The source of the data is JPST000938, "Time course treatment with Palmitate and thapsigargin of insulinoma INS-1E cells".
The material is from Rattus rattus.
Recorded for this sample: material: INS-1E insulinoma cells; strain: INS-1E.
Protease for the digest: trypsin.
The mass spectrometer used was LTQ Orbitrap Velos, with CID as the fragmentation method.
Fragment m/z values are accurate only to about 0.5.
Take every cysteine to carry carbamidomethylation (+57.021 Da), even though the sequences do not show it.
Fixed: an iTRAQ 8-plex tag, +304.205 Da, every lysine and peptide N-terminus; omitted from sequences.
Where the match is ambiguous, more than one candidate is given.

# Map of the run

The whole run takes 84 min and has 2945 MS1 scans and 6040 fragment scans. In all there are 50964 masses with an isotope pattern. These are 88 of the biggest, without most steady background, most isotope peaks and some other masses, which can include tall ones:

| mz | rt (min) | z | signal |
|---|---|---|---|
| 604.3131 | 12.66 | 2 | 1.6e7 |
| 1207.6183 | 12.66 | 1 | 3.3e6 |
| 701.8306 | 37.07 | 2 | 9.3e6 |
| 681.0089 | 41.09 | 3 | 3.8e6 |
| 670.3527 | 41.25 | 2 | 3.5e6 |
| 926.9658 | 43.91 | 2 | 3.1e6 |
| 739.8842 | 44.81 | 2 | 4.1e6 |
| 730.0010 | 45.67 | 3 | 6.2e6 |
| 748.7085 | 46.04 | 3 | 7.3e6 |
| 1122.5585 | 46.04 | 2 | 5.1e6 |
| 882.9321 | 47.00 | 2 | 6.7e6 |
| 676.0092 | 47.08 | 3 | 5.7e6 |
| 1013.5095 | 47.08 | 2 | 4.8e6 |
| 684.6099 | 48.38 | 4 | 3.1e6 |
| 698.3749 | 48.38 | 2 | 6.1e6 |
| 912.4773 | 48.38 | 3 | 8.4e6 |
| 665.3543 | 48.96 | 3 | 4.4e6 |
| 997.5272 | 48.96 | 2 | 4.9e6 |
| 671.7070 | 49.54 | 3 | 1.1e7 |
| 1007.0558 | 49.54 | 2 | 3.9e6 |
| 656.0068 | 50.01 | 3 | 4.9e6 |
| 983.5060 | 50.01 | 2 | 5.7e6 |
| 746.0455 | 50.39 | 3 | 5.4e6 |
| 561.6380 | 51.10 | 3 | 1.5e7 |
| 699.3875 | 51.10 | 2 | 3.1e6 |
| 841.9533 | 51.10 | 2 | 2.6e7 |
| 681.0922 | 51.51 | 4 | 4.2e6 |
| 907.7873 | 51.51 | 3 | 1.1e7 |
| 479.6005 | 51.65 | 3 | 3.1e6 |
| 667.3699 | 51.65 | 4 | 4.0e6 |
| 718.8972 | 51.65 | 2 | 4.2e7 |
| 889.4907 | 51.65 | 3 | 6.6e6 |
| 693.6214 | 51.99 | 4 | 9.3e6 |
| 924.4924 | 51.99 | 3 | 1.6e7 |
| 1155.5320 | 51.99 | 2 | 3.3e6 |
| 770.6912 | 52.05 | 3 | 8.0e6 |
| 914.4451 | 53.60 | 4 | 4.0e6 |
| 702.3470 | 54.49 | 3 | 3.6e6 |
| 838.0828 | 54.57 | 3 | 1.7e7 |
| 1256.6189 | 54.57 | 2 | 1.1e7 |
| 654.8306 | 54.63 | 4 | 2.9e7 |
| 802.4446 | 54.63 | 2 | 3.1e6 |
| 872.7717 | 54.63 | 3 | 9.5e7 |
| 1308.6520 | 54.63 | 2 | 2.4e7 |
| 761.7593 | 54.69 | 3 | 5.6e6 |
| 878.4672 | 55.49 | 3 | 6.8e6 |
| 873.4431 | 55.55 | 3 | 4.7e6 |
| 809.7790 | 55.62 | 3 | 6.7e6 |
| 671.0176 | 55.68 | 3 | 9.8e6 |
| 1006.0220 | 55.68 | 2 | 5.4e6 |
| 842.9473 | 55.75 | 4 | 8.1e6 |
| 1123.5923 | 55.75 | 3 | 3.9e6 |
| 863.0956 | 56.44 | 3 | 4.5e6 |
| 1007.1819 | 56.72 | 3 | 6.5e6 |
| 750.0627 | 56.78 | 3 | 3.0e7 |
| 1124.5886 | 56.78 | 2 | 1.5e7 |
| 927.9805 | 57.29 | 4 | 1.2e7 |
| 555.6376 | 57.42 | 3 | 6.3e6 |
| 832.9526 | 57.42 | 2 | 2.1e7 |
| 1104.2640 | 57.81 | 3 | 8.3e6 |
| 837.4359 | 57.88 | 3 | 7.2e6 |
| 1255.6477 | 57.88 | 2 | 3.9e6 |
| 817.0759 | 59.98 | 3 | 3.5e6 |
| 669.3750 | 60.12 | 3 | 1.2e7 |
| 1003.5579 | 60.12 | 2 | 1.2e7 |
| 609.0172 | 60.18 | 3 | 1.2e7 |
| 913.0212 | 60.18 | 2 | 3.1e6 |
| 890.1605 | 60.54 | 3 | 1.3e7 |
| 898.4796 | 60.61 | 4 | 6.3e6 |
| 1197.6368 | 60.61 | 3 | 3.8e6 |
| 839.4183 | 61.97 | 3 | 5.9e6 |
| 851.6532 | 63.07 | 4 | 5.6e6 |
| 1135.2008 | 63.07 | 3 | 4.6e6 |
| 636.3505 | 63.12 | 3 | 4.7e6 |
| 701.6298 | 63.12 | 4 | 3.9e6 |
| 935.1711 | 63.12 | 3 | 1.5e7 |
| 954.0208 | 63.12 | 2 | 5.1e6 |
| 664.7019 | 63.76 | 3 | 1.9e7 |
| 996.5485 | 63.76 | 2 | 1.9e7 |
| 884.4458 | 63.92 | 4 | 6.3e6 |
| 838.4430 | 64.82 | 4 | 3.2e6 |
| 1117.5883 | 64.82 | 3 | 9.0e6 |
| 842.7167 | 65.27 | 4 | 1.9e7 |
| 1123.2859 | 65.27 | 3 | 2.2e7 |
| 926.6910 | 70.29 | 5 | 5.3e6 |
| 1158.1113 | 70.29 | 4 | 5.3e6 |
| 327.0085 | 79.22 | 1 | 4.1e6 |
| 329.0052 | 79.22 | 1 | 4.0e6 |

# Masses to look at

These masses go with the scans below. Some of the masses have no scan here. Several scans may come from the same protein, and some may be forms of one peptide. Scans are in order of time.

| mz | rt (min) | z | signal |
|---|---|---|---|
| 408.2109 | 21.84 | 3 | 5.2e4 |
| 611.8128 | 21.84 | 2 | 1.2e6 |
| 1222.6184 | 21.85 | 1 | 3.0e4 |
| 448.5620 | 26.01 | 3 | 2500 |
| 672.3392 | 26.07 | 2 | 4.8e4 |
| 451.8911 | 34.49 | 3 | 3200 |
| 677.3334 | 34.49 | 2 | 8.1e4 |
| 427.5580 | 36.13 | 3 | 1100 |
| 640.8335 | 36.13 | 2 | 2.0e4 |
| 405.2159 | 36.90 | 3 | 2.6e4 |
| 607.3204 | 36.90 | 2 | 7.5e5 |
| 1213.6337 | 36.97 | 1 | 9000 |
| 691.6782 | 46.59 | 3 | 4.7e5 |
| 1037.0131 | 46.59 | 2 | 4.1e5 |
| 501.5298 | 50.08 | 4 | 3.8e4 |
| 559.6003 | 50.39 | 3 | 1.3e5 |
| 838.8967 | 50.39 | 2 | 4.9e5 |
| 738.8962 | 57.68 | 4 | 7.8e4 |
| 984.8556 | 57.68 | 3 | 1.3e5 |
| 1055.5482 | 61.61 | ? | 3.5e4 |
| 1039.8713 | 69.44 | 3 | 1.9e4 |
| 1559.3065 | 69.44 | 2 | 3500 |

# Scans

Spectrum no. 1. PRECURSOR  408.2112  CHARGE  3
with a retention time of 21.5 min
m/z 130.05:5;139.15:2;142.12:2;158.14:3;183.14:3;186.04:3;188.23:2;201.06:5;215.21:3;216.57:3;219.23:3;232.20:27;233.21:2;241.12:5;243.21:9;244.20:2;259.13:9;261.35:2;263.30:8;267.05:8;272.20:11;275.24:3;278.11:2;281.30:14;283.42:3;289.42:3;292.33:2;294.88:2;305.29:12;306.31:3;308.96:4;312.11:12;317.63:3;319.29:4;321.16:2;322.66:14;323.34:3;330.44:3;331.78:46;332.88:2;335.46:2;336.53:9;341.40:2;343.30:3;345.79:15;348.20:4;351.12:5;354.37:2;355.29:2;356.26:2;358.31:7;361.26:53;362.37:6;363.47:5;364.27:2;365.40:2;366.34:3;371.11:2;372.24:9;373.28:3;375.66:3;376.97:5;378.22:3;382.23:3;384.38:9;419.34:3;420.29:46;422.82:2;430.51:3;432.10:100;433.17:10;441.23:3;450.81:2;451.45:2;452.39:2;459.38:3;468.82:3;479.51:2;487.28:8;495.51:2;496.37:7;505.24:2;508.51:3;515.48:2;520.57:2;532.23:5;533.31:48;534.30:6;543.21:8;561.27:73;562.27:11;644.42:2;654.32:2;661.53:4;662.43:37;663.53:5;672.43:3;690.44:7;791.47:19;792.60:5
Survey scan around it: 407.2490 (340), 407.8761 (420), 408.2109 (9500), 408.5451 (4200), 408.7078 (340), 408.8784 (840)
Possible sequences:
1. DLEEAEGR (0.99)
From: Delta-1-pyrroline-5-carboxylate synthase (Aldh18a1, A0A8I6AAN3, Rattus norvegicus)
Peaks accounted for:
232.20,y2
272.20,y5-H2O++
281.30,y5++
331.78,b3++
345.79,y6++
361.26,y3
362.37,y3 13C
420.29,b1
432.10,b5++
533.31,b2
534.30,b2 13C
561.27,y5
562.27,y5 13C
662.43,b3
663.53,b3 13C
690.44,y6
791.47,b4
792.60,b4 13C

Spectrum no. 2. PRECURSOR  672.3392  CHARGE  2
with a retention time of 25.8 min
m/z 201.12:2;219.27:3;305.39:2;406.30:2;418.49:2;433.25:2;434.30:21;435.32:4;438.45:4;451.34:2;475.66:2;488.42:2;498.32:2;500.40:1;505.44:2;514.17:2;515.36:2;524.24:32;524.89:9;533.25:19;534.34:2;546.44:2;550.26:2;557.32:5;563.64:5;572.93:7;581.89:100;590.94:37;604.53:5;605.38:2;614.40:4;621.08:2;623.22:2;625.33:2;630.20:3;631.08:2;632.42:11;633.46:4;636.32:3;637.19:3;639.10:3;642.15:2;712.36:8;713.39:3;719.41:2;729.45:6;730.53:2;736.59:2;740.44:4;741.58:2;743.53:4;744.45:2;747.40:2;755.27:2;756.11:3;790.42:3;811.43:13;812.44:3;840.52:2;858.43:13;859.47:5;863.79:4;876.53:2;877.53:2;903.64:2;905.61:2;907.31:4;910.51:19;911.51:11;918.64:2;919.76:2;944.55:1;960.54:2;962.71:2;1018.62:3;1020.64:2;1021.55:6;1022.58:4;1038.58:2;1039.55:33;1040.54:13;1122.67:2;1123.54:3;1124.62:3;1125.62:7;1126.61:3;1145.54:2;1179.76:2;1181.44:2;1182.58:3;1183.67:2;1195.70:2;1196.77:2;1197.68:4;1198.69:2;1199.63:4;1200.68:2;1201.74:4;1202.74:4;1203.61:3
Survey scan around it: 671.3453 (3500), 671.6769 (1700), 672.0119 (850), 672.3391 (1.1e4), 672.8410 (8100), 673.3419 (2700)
Possible sequences:
1. EVVSRGDDY (0.99)
From: Methionine aminopeptidase 2 (Metap2, P38062, Rattus norvegicus)
Peaks accounted for:
434.30,b1
435.32,b1 13C
505.44,a2
515.36,b2-H2O
524.24,b7++
533.25,b2
534.34,b2 13C
581.89,b8++
604.53,a3
614.40,b3-H2O
625.33,y5
632.42,b3
633.46,b3 13C
712.36,y6
713.39,y6 13C
811.43,y7
812.44,y7 13C
858.43,b5-NH3
859.47,b5-NH3 13C
910.51,y8
911.51,y8 13C

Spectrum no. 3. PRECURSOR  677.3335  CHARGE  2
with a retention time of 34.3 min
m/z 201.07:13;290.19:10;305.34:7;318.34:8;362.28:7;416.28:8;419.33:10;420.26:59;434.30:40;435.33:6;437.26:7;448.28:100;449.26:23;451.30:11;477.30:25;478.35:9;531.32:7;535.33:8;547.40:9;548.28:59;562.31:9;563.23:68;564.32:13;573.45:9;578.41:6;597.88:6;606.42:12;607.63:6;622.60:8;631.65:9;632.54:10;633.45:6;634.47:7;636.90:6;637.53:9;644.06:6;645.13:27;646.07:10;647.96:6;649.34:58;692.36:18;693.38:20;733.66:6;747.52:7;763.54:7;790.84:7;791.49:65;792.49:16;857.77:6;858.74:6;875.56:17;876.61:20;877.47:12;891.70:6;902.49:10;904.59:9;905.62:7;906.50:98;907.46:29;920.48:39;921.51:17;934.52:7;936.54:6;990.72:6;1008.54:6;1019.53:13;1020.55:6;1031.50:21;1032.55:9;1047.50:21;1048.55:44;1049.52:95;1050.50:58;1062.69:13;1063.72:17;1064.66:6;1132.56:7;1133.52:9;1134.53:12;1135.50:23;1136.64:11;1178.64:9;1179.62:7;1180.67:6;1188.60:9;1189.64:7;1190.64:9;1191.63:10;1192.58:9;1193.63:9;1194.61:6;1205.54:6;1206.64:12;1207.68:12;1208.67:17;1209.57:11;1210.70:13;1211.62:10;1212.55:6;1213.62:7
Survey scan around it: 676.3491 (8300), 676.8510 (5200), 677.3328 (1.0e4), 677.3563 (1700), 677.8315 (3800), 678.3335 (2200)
Possible sequences:
1. EEVEDLCR (0.85)
From: Delta-1-pyrroline-5-carboxylate synthase (Aldh18a1, A0A8I6AAN3, Rattus norvegicus)
Peaks accounted for:
434.30,b1
435.33,b1 13C
448.28,y3
449.26,y3 13C
535.33,a2
563.23,y4
564.32,y4 13C
634.47,a3
692.36,y5
763.54,a4
791.49,y6 or b4
902.49,y7-H2O
906.50,b5
907.46,b5 13C
920.48,y7
921.51,y7 13C
1019.53,b6
1020.55,b6 13C
1179.62,b7
1180.67,b7 13C

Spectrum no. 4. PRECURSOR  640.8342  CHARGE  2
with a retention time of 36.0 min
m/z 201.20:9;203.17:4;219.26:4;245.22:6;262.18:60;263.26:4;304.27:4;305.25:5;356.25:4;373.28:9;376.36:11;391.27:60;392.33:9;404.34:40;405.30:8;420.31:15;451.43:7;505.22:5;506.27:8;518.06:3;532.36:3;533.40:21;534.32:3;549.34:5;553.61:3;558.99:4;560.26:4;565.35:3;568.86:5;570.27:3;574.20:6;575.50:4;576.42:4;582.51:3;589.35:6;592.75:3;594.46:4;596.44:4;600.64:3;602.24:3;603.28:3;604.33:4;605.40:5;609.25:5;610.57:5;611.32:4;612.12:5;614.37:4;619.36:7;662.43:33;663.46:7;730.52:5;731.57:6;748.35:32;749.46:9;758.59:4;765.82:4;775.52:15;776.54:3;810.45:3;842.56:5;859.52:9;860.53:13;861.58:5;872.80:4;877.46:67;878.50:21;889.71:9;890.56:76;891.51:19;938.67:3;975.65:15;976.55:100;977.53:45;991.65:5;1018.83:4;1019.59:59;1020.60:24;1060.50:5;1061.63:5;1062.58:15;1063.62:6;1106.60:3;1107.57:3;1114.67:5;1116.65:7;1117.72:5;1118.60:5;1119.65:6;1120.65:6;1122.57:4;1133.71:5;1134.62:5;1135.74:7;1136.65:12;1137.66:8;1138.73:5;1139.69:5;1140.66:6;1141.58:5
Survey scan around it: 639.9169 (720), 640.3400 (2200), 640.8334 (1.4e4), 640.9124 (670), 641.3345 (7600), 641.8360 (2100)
Possible sequences:
1. VEELDESR (0.99)
From: Serine/threonine-protein kinase NLK (Nlk, D3ZSZ3, Rattus norvegicus)
Peaks accounted for:
262.18,y2
373.28,y3-H2O
376.36,a1
391.27,y3
392.33,y3 13C
404.34,b1
405.30,b1 13C
506.27,y4
533.40,b2
534.32,b2 13C
619.36,y5
662.43,b3
663.46,b3 13C
748.35,y6
749.46,y6 13C
775.52,b4
776.54,b4 13C
859.52,y7-H2O
877.46,y7
878.50,y7 13C
890.56,b5
891.51,b5 13C
1019.59,b6
1020.60,b6 13C
1106.60,b7

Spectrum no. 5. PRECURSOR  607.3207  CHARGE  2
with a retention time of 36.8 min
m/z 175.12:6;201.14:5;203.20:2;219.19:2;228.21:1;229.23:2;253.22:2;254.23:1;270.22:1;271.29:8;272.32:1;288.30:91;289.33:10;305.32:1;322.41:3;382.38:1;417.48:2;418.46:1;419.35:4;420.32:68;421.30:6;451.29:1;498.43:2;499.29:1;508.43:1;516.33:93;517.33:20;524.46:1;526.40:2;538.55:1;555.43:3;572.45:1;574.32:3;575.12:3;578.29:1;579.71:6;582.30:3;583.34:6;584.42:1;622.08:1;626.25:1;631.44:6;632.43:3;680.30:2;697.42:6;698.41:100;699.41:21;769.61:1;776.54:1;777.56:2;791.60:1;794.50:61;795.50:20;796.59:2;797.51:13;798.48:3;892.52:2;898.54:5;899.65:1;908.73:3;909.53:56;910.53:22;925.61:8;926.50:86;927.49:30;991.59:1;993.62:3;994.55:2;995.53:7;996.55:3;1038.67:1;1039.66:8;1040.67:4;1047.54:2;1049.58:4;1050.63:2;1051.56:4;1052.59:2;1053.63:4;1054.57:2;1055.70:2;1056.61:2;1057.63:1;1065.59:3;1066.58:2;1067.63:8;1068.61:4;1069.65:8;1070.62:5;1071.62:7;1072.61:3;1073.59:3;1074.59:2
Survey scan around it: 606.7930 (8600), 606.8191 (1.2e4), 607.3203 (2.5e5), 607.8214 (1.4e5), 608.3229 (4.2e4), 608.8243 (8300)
Possible sequences:
1. DYDVEIR (0.99)
From: Bis(5'-nucleosyl)-tetraphosphatase [asymmetrical] (Nudt2, Q6PEC0, Rattus norvegicus)
Peaks accounted for:
175.12,y1
271.29,y2-NH3
288.30,y2
420.32,b1
421.30,b1 13C
516.33,y4
517.33,y4 13C
555.43,a2
583.34,b2
584.42,b2 13C
631.44,y5
632.43,y5 13C
698.41,b3
699.41,b3 13C
794.50,y6
795.50,y6 13C
797.51,b4
798.48,b4 13C
898.54,a5
926.50,b5
927.49,b5 13C
1039.66,b6
1040.67,b6 13C

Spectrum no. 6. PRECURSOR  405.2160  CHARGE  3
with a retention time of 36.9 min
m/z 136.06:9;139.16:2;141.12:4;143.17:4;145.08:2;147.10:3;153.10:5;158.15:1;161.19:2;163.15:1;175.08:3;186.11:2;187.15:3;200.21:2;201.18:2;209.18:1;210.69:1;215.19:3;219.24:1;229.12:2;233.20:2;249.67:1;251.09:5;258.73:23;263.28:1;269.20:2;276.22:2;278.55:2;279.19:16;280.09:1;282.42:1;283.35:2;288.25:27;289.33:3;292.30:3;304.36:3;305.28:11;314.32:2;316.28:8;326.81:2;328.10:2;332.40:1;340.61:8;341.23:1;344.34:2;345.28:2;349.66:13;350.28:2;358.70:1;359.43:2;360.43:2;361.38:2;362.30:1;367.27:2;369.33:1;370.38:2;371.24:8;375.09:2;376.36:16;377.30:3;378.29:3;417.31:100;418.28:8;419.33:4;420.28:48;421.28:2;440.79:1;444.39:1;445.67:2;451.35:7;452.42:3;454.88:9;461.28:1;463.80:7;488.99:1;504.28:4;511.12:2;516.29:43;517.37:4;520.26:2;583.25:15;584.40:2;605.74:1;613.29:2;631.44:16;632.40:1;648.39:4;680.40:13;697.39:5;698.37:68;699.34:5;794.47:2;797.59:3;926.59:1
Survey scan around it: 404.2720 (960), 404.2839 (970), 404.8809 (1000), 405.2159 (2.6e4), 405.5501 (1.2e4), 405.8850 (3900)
The same neutral mass as scan 5, at another charge and at about the same time. The peaks in common include that scan's b1, b2, b3, y1, y2, y4 and y5.
Possible sequences:
1. DYDVEIR (0.99)
From: Bis(5'-nucleosyl)-tetraphosphatase [asymmetrical] (Nudt2, Q6PEC0, Rattus norvegicus)
Peaks accounted for:
136.06,Imm-Y
175.08,y1
258.73,y4++
288.25,y2
316.28,y5++
349.66,b3++
417.31,y3
418.28,y3 13C
420.28,b1
421.28,b1 13C
454.88,b5-H2O++
463.80,b5++
516.29,y4
517.37,y4 13C
583.25,b2
584.40,b2 13C
631.44,y5
632.40,y5 13C
680.40,b3-H2O
698.37,b3
699.34,b3 13C

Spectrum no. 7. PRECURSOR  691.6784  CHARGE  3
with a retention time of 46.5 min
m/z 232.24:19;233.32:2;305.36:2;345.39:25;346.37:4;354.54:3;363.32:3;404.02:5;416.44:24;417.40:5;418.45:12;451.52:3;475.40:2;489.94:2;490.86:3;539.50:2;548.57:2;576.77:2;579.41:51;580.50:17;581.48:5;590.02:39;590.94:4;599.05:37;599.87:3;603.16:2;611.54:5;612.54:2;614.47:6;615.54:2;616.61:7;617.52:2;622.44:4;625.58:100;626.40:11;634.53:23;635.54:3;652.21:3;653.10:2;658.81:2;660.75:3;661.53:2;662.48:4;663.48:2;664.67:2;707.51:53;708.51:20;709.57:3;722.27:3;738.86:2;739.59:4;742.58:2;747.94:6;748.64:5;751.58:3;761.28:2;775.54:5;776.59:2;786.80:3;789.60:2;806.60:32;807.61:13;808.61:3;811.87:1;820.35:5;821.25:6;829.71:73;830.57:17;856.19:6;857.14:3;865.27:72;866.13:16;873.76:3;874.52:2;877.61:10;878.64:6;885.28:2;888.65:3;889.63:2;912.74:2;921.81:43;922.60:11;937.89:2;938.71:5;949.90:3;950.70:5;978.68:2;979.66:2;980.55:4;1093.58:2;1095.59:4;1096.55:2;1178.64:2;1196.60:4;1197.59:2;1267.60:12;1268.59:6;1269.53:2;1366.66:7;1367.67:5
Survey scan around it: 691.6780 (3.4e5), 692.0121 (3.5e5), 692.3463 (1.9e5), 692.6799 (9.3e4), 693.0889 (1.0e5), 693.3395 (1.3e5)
Possible sequences:
1. LGM(+15.99)ENDDTAVQYAIGR (0.99)
From: Cleavage stimulation factor subunit 1 (Cstf1, Q5BJQ6, Rattus norvegicus)
Peaks accounted for:
232.24,y2
345.39,y3
416.44,y4
417.40,y4 13C
418.45,b1
475.40,b2
489.94,y9++
579.41,y5
580.50,y5 13C
590.02,b8-H2O++
599.05,b8++
622.44,b3
625.58,b9-H2O++
634.53,b9++
707.51,y6
708.51,y6 13C
747.94,b11++
751.58,b4
806.60,y7
807.61,y7 13C
829.71,b12++
865.27,b13++
877.61,y8
878.64,y8 13C
921.81,b14++
978.68,y9
979.66,y9 13C
980.55,b6
1095.59,b7
1096.55,b7 13C
1196.60,b8
1197.59,b8 13C
1267.60,b9
1268.59,b9 13C

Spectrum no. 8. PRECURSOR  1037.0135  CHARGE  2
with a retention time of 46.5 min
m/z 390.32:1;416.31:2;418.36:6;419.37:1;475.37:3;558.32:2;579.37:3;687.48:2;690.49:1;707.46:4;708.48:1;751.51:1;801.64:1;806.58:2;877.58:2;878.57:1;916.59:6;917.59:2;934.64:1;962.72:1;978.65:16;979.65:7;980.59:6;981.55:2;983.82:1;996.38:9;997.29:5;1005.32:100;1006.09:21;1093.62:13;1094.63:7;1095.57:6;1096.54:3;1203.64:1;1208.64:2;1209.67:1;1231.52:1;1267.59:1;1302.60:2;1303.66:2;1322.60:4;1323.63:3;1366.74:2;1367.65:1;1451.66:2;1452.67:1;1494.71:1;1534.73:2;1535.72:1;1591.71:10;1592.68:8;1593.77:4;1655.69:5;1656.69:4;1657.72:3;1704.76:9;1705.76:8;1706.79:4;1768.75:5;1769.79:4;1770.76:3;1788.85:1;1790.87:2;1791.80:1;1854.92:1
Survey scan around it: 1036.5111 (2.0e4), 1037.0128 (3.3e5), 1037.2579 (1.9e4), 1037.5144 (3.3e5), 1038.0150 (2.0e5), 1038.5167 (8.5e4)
The same neutral mass as scan 7, at another charge and at about the same time. Recurring here: scan 7's b7, b9, y4, y5, y6, y7, y8 and y9.
Possible sequences:
1. LGM(+15.99)ENDDTAVQYAIGR (0.99)
From: Cleavage stimulation factor subunit 1 (Cstf1, Q5BJQ6, Rattus norvegicus)
Peaks accounted for:
390.32,a1
416.31,y4
418.36,b1
419.37,b1 13C
475.37,b2
579.37,y5
707.46,y6
708.48,y6 13C
806.58,y7
877.58,y8
878.57,y8 13C
978.65,y9
979.65,y9 13C
1093.62,y10
1094.63,y10 13C
1095.57,b7
1096.54,b7 13C
1267.59,b9
1322.60,y12
1323.63,y12 13C
1366.74,b10
1367.65,b10 13C
1655.69,y15
1656.69,y15 13C

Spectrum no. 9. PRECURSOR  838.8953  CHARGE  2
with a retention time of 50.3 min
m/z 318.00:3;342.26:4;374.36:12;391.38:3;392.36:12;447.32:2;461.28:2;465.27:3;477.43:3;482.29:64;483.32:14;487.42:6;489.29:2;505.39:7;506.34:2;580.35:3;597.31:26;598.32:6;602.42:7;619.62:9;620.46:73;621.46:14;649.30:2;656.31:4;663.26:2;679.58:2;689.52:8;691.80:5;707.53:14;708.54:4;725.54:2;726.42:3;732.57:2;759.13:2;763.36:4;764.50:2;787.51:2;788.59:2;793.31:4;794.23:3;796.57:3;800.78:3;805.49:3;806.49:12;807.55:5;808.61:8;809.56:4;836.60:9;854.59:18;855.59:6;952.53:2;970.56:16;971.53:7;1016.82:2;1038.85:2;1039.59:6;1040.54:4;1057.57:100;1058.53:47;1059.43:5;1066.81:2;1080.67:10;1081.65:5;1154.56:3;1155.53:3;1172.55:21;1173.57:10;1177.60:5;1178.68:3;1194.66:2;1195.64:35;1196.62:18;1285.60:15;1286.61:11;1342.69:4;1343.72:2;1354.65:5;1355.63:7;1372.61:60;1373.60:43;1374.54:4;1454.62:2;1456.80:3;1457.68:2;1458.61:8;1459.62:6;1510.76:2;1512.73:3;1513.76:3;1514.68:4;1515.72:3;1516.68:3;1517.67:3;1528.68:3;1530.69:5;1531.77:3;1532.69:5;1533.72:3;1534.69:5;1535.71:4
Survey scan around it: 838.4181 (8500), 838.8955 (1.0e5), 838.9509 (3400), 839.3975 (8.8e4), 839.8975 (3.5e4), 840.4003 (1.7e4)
Possible sequences:
1. SLDSFPEDFCR (0.99)
From: N-terminal kinase-like protein (Scyl1, Q5M9F8, Rattus norvegicus)
Peaks accounted for:
392.36,b1
465.27,y3-NH3
477.43,a2
482.29,y3
483.32,y3 13C
487.42,b2-H2O
505.39,b2
506.34,b2 13C
580.35,y4-NH3
597.31,y4
598.32,y4 13C
602.42,b3-H2O
620.46,b3
621.46,b3 13C
679.58,a4
689.52,b4-H2O
707.53,b4
708.54,b4 13C
726.42,y5
805.49,y6-H2O
806.49,y6-NH3
807.55,y6-NH3 13C
836.60,b5-H2O
854.59,b5
855.59,b5 13C
952.53,y7-H2O
970.56,y7
971.53,y7 13C
1039.59,y8-H2O
1057.57,y8
1058.53,y8 13C
1080.67,b7
1081.65,b7 13C
1154.56,y9-H2O
1155.53,y9-NH3
1172.55,y9
1173.57,y9 13C
1177.60,b8-H2O
1178.68,b8-H2O 13C
1195.64,b8
1196.62,b8 13C
1285.60,y10
1286.61,y10 13C
1342.69,b9
1343.72,b9 13C

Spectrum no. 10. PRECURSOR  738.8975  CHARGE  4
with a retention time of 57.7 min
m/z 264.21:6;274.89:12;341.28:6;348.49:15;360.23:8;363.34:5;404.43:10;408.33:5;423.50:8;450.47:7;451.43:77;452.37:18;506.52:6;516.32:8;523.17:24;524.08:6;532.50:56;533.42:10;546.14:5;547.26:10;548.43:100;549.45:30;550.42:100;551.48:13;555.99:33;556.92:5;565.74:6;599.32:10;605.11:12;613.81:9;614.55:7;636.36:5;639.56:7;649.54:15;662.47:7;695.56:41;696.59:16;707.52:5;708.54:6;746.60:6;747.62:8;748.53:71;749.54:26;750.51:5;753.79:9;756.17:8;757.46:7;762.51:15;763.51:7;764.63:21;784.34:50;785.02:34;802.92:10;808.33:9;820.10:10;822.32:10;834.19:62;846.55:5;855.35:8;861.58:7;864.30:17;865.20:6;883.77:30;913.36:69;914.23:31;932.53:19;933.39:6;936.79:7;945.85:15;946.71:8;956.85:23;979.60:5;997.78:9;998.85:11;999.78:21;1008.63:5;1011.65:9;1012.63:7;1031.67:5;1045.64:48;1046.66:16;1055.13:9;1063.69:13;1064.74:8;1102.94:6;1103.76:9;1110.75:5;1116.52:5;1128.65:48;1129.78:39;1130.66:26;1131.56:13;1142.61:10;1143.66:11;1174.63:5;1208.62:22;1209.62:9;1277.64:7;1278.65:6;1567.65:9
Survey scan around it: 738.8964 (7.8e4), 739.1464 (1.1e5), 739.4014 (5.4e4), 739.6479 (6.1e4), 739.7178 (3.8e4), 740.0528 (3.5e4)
Possible sequences:
1. VQTDPPSVPICDLYPN(+0.98)GVFPK (0.85)
From: Methionine aminopeptidase 2 (Metap2, P38062, Rattus norvegicus)
Peaks accounted for:
274.89,y2++
348.49,y3++
404.43,b1
423.50,b5++
451.43,y1
452.37,y1 13C
532.50,b2 or y7++
548.43,y2
549.45,y2 13C
695.56,y3
696.59,y3 13C
748.53,b4
749.54,b4 13C
808.33,y11++
864.30,b13++
913.36,y13++
945.85,b14++
1011.65,b7-H2O
1045.64,y7-H2O or y16-H2O++
1063.69,y7
1064.74,y7 13C
1110.75,b8-H2O
1128.65,b8

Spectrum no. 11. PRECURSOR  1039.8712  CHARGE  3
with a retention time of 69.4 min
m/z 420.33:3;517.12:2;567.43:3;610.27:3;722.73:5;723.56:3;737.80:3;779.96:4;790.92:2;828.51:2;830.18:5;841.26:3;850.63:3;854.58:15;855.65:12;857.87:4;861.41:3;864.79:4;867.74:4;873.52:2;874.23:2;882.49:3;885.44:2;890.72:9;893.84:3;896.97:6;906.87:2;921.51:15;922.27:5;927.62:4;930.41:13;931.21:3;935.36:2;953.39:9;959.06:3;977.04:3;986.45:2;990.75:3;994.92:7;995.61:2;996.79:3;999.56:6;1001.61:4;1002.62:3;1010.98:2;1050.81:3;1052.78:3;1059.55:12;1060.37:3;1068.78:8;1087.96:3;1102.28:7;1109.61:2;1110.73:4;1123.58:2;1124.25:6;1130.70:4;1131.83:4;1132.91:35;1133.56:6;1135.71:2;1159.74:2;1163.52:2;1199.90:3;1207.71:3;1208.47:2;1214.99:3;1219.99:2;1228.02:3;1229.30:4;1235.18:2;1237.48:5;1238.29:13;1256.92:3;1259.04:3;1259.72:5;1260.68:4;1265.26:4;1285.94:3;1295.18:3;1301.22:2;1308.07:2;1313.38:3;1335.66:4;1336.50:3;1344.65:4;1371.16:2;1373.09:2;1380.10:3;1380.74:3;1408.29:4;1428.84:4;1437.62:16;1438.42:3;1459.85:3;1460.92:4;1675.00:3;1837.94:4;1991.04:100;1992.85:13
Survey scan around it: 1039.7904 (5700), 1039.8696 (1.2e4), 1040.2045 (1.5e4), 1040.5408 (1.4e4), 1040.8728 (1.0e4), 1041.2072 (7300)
Possible sequences:
1. TLRDIETFYNTSIEEM(+15.99)PLNVADLI (0.99)
From: RNA helicase (Eif4a1, F7F7A6, Rattus norvegicus)
Peaks accounted for:
854.58,y8
873.52,b12++
930.41,b13++
1001.61,y9
1130.70,y10
1132.91,b16++
1133.56,b7
1259.72,y11
1260.68,y11 13C
1437.62,b22++
1459.85,y13
1675.00,y15
1837.94,y16

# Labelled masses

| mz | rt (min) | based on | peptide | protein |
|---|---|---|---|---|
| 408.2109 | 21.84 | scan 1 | DLEEAEGR | Aldh18a1 |
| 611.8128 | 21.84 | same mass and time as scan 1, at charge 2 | DLEEAEGR | Aldh18a1 |
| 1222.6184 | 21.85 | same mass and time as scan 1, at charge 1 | DLEEAEGR | Aldh18a1 |
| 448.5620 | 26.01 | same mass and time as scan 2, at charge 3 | EVVSRGDDY | Metap2 |
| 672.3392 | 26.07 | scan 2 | EVVSRGDDY | Metap2 |
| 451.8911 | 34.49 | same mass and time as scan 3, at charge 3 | EEVEDLCR | Aldh18a1 |
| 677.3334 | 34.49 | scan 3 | EEVEDLCR | Aldh18a1 |
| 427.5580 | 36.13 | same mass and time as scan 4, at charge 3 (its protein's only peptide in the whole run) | VEELDESR | Nlk (rests on one peptide) |
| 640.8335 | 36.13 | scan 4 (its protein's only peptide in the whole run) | VEELDESR | Nlk (rests on one peptide) |
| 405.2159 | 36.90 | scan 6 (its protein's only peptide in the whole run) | DYDVEIR | Nudt2 (rests on one peptide) |
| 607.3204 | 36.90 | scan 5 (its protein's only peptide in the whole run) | DYDVEIR | Nudt2 (rests on one peptide) |
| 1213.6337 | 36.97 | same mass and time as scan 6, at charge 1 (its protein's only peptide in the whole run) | DYDVEIR | Nudt2 (rests on one peptide) |
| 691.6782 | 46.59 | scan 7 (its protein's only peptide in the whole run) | LGM(+15.99)ENDDTAVQYAIGR | Cstf1 (rests on one peptide) |
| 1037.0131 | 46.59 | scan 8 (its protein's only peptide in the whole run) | LGM(+15.99)ENDDTAVQYAIGR | Cstf1 (rests on one peptide) |
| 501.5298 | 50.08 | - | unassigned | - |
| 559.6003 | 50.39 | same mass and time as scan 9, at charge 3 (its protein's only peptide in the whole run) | SLDSFPEDFCR | Scyl1 (rests on one peptide) |
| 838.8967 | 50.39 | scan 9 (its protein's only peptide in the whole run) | SLDSFPEDFCR | Scyl1 (rests on one peptide) |
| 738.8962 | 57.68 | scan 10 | VQTDPPSVPICDLYPN(+0.98)GVFPK | Metap2 |
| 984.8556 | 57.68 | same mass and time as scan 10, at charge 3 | VQTDPPSVPICDLYPN(+0.98)GVFPK | Metap2 |
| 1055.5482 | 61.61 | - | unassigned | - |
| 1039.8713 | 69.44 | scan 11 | TLRDIETFYNTSIEEM(+15.99)PLNVADLI | Eif4a1 |
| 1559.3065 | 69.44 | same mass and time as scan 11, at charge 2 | TLRDIETFYNTSIEEM(+15.99)PLNVADLI | Eif4a1 |

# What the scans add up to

- Scans 1 and 3: 2 peptides of Delta-1-pyrroline-5-carboxylate synthase (Aldh18a1, A0A8I6AAN3, Rattus norvegicus). These scans cover residues 410-417 and 540-547 of its 795 residues.
- Scans 2 and 10: 2 peptides of Methionine aminopeptidase 2 (Metap2, P38062, Rattus norvegicus). These scans cover residues 111-131 and 470-478 of its 478 residues.